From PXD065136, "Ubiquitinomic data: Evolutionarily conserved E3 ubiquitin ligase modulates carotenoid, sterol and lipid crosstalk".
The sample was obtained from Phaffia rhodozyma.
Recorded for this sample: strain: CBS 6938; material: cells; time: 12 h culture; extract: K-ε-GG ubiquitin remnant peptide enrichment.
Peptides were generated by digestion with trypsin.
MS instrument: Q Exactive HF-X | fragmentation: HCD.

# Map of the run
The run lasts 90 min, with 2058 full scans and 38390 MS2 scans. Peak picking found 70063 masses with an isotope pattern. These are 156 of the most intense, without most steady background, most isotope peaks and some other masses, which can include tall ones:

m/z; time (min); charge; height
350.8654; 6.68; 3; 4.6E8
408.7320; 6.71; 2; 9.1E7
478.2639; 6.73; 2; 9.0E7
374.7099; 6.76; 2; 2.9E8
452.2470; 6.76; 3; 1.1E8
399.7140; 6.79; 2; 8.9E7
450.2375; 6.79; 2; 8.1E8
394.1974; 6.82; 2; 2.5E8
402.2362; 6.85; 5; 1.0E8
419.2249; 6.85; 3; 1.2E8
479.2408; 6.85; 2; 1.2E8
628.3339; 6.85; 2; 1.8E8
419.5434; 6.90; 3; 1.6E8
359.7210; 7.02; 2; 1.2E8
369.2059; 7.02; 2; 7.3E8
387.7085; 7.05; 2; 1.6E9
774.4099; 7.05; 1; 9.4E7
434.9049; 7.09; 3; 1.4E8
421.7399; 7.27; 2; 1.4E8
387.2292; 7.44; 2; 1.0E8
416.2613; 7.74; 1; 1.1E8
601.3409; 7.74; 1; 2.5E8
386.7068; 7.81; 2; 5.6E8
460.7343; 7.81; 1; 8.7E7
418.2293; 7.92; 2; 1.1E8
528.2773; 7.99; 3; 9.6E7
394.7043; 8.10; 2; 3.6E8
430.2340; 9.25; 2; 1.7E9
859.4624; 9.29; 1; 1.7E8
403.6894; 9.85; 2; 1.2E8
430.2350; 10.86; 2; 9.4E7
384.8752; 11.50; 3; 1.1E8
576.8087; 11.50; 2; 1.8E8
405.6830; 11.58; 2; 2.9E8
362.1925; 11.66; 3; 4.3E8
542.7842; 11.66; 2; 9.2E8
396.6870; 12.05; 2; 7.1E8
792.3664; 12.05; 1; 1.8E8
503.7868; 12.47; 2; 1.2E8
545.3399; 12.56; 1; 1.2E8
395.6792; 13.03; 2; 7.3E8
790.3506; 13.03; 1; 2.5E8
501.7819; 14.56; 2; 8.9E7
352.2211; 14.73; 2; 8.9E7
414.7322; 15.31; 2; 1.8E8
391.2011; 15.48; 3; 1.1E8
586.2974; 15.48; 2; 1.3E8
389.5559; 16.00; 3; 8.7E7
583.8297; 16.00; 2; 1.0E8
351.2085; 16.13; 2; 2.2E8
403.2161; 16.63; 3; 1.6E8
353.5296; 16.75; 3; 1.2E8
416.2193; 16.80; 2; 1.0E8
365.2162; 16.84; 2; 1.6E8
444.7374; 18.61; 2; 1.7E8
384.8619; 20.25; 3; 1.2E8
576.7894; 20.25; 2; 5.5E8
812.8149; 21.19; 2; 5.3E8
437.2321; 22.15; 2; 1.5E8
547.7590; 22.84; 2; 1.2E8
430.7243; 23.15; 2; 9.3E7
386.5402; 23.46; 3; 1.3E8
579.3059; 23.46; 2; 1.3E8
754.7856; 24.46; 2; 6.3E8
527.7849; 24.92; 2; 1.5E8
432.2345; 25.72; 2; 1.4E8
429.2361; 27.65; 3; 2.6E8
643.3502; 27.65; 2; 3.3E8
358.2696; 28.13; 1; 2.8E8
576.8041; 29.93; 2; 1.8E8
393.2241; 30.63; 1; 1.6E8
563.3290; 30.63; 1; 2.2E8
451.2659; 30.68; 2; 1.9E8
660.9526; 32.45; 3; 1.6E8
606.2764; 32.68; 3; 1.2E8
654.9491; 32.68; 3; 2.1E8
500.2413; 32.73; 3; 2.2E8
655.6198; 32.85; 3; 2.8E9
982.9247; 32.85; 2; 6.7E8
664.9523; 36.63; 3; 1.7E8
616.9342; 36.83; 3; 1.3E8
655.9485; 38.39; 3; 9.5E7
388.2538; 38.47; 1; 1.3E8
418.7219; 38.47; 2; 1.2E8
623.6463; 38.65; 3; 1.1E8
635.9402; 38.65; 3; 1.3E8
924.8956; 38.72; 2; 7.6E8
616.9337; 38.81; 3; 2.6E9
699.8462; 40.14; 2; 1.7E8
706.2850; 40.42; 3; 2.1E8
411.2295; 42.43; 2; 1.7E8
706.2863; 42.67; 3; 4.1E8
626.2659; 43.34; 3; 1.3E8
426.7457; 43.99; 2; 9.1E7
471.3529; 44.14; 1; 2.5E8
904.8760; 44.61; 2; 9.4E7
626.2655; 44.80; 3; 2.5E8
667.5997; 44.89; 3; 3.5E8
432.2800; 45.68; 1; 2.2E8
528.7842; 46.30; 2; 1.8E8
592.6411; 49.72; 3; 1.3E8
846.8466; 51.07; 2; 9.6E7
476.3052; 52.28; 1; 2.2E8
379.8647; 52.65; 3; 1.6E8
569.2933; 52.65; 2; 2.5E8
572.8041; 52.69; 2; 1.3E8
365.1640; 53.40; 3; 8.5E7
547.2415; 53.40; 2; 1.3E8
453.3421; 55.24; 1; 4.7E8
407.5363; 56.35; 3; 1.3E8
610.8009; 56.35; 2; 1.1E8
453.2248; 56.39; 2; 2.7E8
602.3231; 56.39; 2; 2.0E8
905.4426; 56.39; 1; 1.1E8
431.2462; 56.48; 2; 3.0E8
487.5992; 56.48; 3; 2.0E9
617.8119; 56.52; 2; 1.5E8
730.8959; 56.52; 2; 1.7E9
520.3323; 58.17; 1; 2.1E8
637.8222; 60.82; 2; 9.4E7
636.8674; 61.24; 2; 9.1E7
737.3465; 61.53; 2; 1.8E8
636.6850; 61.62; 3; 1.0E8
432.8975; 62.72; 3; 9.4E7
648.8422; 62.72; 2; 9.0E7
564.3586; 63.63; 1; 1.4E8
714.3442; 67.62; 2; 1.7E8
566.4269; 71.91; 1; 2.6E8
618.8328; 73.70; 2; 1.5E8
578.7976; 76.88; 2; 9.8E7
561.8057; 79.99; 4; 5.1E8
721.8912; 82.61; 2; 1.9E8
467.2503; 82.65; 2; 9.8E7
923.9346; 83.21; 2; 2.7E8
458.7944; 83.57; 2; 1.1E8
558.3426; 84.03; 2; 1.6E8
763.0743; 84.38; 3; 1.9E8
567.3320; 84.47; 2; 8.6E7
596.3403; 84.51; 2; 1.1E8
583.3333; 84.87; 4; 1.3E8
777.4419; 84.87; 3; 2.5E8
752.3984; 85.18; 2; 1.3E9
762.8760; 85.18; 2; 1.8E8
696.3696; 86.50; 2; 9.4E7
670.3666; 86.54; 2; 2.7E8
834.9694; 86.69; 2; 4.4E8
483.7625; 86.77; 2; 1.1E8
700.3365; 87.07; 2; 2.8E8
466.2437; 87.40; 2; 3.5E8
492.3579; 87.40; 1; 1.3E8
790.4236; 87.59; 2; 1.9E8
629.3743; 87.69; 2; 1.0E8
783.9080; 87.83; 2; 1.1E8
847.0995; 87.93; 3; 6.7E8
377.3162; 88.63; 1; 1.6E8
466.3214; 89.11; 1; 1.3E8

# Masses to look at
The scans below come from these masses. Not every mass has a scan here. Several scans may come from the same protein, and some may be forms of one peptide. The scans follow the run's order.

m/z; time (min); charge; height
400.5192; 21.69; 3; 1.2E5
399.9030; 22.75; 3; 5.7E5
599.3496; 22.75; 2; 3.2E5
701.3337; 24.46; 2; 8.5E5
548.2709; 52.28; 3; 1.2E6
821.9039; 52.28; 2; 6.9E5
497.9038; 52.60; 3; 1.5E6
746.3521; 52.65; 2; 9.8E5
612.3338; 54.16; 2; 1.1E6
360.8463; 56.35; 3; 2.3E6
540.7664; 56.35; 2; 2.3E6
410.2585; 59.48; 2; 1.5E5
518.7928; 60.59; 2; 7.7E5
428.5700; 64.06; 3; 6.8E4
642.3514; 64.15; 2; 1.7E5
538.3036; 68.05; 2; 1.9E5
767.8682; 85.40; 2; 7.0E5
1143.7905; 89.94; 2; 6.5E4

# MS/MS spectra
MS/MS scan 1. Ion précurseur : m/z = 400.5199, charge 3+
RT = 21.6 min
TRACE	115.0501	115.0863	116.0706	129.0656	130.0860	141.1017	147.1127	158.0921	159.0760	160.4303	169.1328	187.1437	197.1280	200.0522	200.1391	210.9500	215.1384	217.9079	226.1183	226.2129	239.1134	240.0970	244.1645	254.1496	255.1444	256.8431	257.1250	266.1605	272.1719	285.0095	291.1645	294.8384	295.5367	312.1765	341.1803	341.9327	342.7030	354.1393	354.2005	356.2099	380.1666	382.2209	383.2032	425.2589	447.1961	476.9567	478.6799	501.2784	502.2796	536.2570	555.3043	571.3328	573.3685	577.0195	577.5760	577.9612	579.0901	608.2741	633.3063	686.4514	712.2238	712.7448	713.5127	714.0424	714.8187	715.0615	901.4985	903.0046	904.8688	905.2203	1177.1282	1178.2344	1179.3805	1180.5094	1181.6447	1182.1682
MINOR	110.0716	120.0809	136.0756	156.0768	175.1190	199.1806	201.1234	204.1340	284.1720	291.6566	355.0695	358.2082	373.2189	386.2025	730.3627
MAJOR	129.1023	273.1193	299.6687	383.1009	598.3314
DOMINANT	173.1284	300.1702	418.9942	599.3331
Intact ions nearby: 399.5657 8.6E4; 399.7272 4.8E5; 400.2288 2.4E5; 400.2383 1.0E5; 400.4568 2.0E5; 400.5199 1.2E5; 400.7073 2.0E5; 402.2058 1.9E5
Annotation: no assignments
Suggested sequence: no reliable match

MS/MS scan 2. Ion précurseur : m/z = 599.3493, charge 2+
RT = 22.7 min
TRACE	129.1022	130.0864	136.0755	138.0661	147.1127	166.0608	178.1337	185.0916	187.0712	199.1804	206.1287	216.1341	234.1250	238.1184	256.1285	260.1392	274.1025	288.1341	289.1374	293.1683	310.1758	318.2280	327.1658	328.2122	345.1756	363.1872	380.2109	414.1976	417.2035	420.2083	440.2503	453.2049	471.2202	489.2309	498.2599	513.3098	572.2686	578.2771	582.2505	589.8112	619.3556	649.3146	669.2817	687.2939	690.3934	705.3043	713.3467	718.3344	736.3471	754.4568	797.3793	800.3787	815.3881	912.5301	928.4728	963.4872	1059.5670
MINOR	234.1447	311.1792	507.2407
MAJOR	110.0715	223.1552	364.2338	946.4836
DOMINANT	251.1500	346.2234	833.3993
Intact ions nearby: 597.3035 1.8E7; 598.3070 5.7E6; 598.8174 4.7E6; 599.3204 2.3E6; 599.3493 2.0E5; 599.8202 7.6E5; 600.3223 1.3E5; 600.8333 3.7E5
Annotation:
513.3098,y10 2+
754.4568,y7
912.5301,y9
Suggested sequence: TAIGTGPSKPLR 0.90
Apparently also in the isolation window: HLIPSAASGESK (2+), giving y1 147.1127, y2 234.1447, b2 251.1500, y3 363.1872, b3 364.2338, y4 420.2083, y5 507.2407, y6 578.2771, b6 619.3556, y7 649.3146, b7 690.3934, y8 736.3471, y9 833.3993, y10 946.4836, b10 963.4872, y11 1059.5670

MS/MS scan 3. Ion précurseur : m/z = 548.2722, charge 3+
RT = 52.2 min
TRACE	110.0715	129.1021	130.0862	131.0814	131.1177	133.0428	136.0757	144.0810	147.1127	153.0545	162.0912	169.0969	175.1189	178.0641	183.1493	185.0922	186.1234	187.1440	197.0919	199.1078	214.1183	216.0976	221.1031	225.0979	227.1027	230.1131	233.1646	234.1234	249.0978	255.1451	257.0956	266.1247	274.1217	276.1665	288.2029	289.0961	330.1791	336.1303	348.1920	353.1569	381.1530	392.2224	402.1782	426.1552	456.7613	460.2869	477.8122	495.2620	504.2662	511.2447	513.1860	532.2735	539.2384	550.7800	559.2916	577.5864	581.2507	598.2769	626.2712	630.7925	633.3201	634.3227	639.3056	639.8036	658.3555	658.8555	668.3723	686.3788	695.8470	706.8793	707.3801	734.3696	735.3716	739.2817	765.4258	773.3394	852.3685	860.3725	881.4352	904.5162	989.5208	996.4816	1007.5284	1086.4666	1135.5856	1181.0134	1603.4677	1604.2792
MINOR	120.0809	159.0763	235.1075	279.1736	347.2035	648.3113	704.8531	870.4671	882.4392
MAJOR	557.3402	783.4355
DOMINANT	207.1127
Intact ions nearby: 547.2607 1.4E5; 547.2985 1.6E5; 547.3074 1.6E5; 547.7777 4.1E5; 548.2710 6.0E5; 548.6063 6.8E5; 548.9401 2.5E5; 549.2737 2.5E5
Annotation:
110.0715,immonium H
120.0809,immonium F
133.0428,immonium C(cam)
175.1189,y1
185.0922,internal-SP
199.1078,internal-PE-CO
207.1127,a2
225.0979,internal-HS
227.1027,internal-PE
235.1075,b2
266.1247,internal-QH
274.1217,internal-LC(cam)
276.1665,y2
279.1736,y5 2+
289.0961,internal-C(cam)Q
330.1791,b3-H2O
347.2035,y3
348.1920,b3
353.1569,internal-QHS
392.2224,y7 2+
402.1782,internal-LC(cam)Q
426.1552,internal-C(cam)QH
460.2869,y4
495.2620,y9-H2O 2+
504.2662,y9 2+
513.1860,internal-C(cam)QHS
539.2384,internal-LC(cam)QH
557.3402,y5
559.2916,y10-H2O 2+
639.3056,y11-H2O 2+
639.8036,b11-H2O 2+
648.3113,y11 2+
668.3723,y6-H2O
686.3788,y6
695.8470,y12-H2O 2+
704.8531,y12 2+
765.4258,y7-H2O
773.3394,b6
783.4355,y7
860.3725,b7
870.4671,y8
989.5208,y9-H2O
1007.5284,y9
1086.4666,b9
1135.5856,y10
Suggested sequence: SFLC(cam)QHSPEPIATR 0.99

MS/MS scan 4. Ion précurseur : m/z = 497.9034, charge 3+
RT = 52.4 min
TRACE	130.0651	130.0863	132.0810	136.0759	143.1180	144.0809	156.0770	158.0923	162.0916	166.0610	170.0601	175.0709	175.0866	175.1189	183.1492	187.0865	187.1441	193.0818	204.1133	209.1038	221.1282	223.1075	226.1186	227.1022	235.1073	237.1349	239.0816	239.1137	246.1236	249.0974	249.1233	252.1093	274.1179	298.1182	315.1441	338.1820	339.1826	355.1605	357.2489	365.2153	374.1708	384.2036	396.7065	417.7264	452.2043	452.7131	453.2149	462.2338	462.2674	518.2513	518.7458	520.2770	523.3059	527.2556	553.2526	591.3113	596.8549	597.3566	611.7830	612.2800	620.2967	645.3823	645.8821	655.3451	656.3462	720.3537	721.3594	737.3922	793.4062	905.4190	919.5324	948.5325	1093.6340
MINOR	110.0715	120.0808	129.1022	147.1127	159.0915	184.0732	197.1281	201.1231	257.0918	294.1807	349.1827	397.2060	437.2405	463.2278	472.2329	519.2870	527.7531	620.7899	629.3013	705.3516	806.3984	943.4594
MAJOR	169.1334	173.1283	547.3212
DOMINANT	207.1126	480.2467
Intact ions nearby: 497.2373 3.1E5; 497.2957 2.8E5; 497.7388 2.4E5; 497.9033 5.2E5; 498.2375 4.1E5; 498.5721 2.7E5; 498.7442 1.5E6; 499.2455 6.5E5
Annotation:
110.0715,immonium H
120.0808,immonium F
158.0923,y1-NH3
159.0915,immonium W
175.1189,y1
207.1126,a2
235.1073,b2
349.1827,y3
452.2043,internal-WQH
462.2674,y4
463.2278,y9-H2O 2+
472.2329,y9 2+
519.2870,y5
527.2556,y10-H2O 2+
527.7531,y10-NH3 2+
553.2526,internal-WQHT
620.2967,y11-H2O 2+
620.7899,y11-NH3 2+
629.3013,y11 2+
705.3516,y7
806.3984,y8
943.4594,y9
Suggested sequence: SFWQHTGEGISSR 0.99

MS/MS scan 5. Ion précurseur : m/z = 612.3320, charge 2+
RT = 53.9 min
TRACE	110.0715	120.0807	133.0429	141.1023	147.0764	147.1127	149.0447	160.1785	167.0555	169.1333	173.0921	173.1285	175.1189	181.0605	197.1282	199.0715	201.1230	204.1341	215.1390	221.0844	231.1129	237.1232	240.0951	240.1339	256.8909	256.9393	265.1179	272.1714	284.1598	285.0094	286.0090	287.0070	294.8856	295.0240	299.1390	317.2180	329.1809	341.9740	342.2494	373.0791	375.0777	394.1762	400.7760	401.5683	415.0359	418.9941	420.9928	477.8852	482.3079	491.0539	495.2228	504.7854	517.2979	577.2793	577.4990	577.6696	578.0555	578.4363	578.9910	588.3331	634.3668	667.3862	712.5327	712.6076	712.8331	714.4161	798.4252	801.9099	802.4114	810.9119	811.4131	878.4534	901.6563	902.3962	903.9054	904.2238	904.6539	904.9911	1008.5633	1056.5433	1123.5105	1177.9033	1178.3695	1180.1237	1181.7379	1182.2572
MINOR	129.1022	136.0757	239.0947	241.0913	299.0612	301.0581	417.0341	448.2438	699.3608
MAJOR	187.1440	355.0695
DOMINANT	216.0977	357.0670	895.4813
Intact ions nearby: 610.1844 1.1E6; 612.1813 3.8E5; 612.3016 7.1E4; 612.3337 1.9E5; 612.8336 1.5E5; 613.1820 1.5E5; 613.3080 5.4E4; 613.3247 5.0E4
Annotation:
133.0429,immonium C(cam)
175.1189,y1
199.0715,b2-NH3
216.0977,b2
272.1714,y2
329.1809,b3
448.2438,y8 2+
482.3079,y4
504.7854,y9 2+
699.3608,y6
798.4252,y7
878.4534,y8-NH3
895.4813,y8
1008.5633,y9
Suggested sequence: SQIPVGC(cam)PIPR 0.99

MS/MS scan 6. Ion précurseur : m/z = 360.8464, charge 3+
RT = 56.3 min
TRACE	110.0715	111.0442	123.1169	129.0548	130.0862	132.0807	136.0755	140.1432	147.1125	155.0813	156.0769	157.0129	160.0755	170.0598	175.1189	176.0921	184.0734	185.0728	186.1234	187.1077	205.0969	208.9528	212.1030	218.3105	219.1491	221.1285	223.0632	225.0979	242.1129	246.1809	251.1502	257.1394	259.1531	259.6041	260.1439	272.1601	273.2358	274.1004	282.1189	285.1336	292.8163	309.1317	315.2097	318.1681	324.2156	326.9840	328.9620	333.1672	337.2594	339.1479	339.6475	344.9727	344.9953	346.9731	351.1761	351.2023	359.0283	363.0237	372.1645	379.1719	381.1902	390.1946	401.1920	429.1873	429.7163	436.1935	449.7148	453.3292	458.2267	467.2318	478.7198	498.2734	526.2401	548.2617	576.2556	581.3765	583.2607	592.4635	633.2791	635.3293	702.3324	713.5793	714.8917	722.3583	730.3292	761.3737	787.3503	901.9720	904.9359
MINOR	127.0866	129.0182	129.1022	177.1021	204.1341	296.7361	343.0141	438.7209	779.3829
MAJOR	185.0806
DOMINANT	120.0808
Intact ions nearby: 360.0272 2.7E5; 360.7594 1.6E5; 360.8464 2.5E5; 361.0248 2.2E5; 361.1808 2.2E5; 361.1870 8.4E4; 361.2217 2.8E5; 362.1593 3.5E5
Annotation:
110.0715,immonium H
120.0808,immonium F
127.0866,internal-GP-CO
129.1022,y1-H2O
130.0862,y1-NH3
147.1125,y1
155.0813,internal-GP
177.1021,a2
186.1234,y2-H2O
187.1077,y2-NH3
204.1341,y2
205.0969,b2
212.1030,internal-GPG
225.0979,internal-SH
242.1129,internal-PGS
257.1394,internal-HF-CO
282.1189,internal-GSH
285.1336,internal-HF
292.8163,y8 3+
318.1681,y5 2+
351.2023,y3
372.1645,internal-SHF
379.1719,internal-PGSH
381.1902,y7-H2O 2+
390.1946,y7 2+
429.1873,internal-GSHF
429.7163,y8-H2O 2+
438.7209,y8 2+
458.2267,y9-H2O 2+
467.2318,y9 2+
498.2734,y4
526.2401,internal-PGSHF
583.2607,b6
635.3293,y5
702.3324,a7
722.3583,y6
730.3292,b7
761.3737,y7-H2O
779.3829,y7
Suggested sequence: FGPGSHFFGK 0.99

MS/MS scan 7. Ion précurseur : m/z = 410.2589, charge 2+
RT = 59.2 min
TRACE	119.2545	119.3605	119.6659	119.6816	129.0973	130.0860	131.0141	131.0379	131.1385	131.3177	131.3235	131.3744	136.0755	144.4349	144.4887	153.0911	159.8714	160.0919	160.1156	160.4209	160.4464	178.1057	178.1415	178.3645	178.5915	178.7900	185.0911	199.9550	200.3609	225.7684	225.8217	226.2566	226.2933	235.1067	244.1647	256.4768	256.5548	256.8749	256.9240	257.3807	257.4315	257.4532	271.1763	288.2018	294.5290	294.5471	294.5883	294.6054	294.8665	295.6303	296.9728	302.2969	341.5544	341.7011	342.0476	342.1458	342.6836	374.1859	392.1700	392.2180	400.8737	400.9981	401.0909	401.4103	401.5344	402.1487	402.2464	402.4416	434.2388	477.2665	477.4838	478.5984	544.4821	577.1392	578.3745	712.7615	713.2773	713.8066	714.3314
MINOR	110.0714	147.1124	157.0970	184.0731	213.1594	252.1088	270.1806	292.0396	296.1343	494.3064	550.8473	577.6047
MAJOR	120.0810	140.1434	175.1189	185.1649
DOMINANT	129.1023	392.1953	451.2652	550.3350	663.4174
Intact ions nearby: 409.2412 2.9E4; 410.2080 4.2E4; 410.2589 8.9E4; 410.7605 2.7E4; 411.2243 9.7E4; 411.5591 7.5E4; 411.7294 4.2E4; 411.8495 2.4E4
Annotation:
129.1023,a2
136.0755,immonium Y
157.0970,b2
175.1189,y1
270.1806,b3
271.1763,y2-NH3
288.2018,y2
434.2388,y3-NH3
451.2652,y3
550.3350,y4
663.4174,y5
Suggested sequence: GVIVYLR 0.95

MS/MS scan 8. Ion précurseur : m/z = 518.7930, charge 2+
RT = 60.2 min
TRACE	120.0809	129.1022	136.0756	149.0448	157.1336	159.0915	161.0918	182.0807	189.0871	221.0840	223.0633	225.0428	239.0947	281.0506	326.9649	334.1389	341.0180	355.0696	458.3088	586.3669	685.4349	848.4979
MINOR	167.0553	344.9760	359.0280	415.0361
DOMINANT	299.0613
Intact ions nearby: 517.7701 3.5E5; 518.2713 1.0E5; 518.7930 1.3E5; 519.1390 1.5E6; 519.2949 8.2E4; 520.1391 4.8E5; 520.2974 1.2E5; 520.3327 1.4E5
Annotation:
136.0756,immonium Y
161.0918,a2
189.0871,b2
334.1389,b3-H2O
458.3088,y4
586.3669,y5
685.4349,y6
848.4979,y7
Suggested sequence: TSYVQLGLR 0.90

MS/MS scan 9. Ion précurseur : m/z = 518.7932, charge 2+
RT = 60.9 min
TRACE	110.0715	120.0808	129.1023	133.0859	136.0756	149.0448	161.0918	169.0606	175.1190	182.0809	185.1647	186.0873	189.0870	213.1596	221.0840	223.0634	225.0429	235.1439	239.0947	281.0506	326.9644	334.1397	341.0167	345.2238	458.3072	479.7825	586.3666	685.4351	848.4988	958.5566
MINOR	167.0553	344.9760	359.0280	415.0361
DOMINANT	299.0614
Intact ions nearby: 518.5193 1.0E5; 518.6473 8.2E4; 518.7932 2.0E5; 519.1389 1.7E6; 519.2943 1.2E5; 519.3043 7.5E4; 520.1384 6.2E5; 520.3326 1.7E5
The same precursor as scan 8. Recurring here: that scan's b2, y4, y5, y6 and y7.
Annotation:
136.0756,immonium Y
161.0918,a2
175.1190,y1
189.0870,b2
334.1397,b3-H2O
345.2238,y3
458.3072,y4
586.3666,y5
685.4351,y6
848.4988,y7
Suggested sequence: TSYVQLGLR 0.90

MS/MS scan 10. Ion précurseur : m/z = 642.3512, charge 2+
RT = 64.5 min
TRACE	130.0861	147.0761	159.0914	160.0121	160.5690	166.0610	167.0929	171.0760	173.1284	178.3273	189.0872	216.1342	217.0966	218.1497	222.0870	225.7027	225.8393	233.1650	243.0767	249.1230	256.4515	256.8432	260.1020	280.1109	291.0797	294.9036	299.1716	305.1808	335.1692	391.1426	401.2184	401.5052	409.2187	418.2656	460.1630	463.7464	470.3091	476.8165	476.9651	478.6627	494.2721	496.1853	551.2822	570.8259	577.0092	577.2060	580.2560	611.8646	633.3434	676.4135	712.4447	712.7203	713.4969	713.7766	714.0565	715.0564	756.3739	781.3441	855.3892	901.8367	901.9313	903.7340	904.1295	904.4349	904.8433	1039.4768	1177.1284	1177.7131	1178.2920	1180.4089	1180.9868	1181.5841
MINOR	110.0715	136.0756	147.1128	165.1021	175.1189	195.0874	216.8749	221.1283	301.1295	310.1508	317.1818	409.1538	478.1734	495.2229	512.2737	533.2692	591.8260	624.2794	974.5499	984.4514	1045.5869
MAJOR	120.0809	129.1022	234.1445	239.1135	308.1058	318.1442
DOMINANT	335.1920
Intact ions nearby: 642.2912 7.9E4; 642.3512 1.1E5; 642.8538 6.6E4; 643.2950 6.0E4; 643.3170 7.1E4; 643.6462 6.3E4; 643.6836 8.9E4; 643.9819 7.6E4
Annotation:
110.0715,immonium H
129.1022,y1-H2O
130.0861,y1-NH3
147.1128,y1
218.1497,y2
239.1135,b2
305.1808,y3
310.1508,b3
418.2656,y4
591.8260,y11 2+
633.3434,parent-H2O 2+
974.5499,y9
1045.5869,y10
Suggested sequence: THASLENLLSAK 0.99

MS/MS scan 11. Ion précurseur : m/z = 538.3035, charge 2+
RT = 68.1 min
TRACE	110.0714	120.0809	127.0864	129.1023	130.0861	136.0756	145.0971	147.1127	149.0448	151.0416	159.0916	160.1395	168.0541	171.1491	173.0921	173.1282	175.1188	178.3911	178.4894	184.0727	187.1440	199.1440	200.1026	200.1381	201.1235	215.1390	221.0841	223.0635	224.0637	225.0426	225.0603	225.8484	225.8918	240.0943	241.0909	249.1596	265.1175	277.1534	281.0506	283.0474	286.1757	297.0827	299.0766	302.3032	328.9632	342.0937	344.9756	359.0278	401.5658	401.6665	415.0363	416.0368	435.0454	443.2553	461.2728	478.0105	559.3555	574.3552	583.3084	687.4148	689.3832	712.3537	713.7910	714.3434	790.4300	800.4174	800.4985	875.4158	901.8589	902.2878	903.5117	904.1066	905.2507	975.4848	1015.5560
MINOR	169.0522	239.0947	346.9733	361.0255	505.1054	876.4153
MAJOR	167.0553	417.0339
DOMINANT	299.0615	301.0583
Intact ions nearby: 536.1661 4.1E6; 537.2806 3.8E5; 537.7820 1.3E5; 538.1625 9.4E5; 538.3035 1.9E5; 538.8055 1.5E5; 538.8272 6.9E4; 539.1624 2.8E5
Annotation:
129.1023,y1-H2O
130.0861,y1-NH3
145.0971,a2
147.1127,y1
173.0921,b2
286.1757,b3
461.2728,y4
574.3552,y5
689.3832,y6
790.4300,y7
903.5117,y8
Suggested sequence: TALTDLSNLK 0.90

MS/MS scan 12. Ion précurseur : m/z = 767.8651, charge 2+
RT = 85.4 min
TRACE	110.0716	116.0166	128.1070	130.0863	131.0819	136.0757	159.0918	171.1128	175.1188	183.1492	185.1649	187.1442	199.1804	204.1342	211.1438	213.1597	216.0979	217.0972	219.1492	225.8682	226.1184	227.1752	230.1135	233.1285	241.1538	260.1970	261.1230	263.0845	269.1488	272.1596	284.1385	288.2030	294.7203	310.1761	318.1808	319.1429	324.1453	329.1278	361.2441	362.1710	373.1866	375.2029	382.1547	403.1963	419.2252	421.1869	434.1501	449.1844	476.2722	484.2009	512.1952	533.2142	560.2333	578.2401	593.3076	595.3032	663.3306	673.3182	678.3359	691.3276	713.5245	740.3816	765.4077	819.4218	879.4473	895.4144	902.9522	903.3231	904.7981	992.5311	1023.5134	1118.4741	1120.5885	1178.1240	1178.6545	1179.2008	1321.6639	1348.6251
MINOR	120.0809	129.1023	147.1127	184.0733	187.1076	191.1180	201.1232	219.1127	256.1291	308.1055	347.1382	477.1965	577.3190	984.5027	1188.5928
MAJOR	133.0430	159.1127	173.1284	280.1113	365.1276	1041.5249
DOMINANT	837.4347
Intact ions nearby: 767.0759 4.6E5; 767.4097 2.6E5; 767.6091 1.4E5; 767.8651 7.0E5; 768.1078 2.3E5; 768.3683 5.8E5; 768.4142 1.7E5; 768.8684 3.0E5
Annotation:
120.0809,immonium F
129.1023,y1-H2O
130.0863,y1-NH3
133.0430,immonium C(cam)
136.0757,immonium Y
147.1127,y1
159.1127,a2
187.1076,b2
233.1285,internal-PY-CO
260.1970,y2
261.1230,internal-PY
280.1113,internal-C(cam)F-CO
308.1055,internal-C(cam)F
319.1429,a3
329.1278,b3-H2O
347.1382,b3
361.2441,y3
362.1710,internal-PYT
365.1276,internal-C(cam)FG
419.2252,y7 2+
476.2722,y4
477.1965,internal-PYTD
512.1952,internal-C(cam)FGF
533.2142,b5-H2O
577.3190,y5
691.3276,internal-PYTDTL
740.3816,y6
819.4218,y7-H2O
837.4347,y7
984.5027,y8
1023.5134,y9-H2O
1041.5249,y9
1188.5928,y10
1348.6251,y11
Suggested sequence: SVC(cam)FGFPYTDTLK 0.99

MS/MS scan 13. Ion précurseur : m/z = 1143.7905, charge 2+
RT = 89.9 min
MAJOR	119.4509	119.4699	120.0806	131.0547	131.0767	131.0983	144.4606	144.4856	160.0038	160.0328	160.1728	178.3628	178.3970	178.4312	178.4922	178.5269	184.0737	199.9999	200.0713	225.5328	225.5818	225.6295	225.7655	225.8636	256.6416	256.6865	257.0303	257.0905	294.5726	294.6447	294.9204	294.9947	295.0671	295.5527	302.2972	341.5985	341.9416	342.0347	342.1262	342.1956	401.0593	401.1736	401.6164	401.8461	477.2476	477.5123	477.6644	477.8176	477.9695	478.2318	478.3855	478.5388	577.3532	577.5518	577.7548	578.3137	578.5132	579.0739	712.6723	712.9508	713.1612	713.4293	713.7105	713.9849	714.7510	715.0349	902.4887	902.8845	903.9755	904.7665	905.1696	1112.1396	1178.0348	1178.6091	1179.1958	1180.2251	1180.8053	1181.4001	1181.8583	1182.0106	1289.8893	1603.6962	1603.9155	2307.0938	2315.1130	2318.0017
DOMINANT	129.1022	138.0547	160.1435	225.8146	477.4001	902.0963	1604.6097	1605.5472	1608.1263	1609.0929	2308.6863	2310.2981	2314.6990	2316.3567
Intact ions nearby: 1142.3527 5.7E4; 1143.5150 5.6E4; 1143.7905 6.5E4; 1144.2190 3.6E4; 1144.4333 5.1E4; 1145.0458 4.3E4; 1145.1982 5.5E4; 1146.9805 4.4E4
Annotation: no assignments
Suggested sequence: unknown

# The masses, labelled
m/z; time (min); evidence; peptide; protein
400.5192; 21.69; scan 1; no label; -
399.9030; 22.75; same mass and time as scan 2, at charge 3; TAIGTGPSKPLR; Pericentrin/AKAP-450 centrosomal targeting domain (A0A0F7SRC3)
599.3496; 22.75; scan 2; TAIGTGPSKPLR; Pericentrin/AKAP-450 centrosomal targeting domain (A0A0F7SRC3)
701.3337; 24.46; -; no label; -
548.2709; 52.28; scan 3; SFLC(cam)QHSPEPIATR; cystathionine gamma-synthase (A0A0F7SSX0)
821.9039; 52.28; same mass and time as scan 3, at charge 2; SFLC(cam)QHSPEPIATR; cystathionine gamma-synthase (A0A0F7SSX0)
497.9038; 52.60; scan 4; SFWQHTGEGISSR; cystathionine gamma-synthase (A0A0F7SSX0)
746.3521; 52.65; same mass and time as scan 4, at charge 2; SFWQHTGEGISSR; cystathionine gamma-synthase (A0A0F7SSX0)
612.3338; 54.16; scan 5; SQIPVGC(cam)PIPR; cystathionine gamma-synthase (A0A0F7SSX0)
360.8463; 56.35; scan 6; FGPGSHFFGK; cystathionine gamma-synthase (A0A0F7SSX0)
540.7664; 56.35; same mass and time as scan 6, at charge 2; FGPGSHFFGK; cystathionine gamma-synthase (A0A0F7SSX0)
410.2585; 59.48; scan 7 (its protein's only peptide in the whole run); GVIVYLR; GTP cyclohydrolase II (A0A0F7SVD3) (rests on one peptide)
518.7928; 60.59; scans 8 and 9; TSYVQLGLR; Pericentrin/AKAP-450 centrosomal targeting domain (A0A0F7SRC3)
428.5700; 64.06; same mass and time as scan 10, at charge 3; THASLENLLSAK; Pericentrin/AKAP-450 centrosomal targeting domain (A0A0F7SRC3)
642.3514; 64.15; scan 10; THASLENLLSAK; Pericentrin/AKAP-450 centrosomal targeting domain (A0A0F7SRC3)
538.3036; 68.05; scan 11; TALTDLSNLK; Pericentrin/AKAP-450 centrosomal targeting domain (A0A0F7SRC3)
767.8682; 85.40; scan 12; SVC(cam)FGFPYTDTLK; cystathionine gamma-synthase (A0A0F7SSX0)
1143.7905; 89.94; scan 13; no label; -

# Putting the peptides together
- Scans 2, 8, 9, 10 and 11: 4 peptides of Pericentrin/AKAP-450 centrosomal targeting domain (A0A0F7SRC3, Phaffia rhodozyma). These scans cover residues 395-403, 798-809, 1809-1818 and 1937-1948 of its 1948 residues.
- Scans 3, 4, 5, 6 and 12: 5 peptides of cystathionine gamma-synthase (A0A0F7SSX0, Phaffia rhodozyma). These scans cover residues 9-19, 94-107, 155-167, 333-345 and 350-359 of its 658 residues.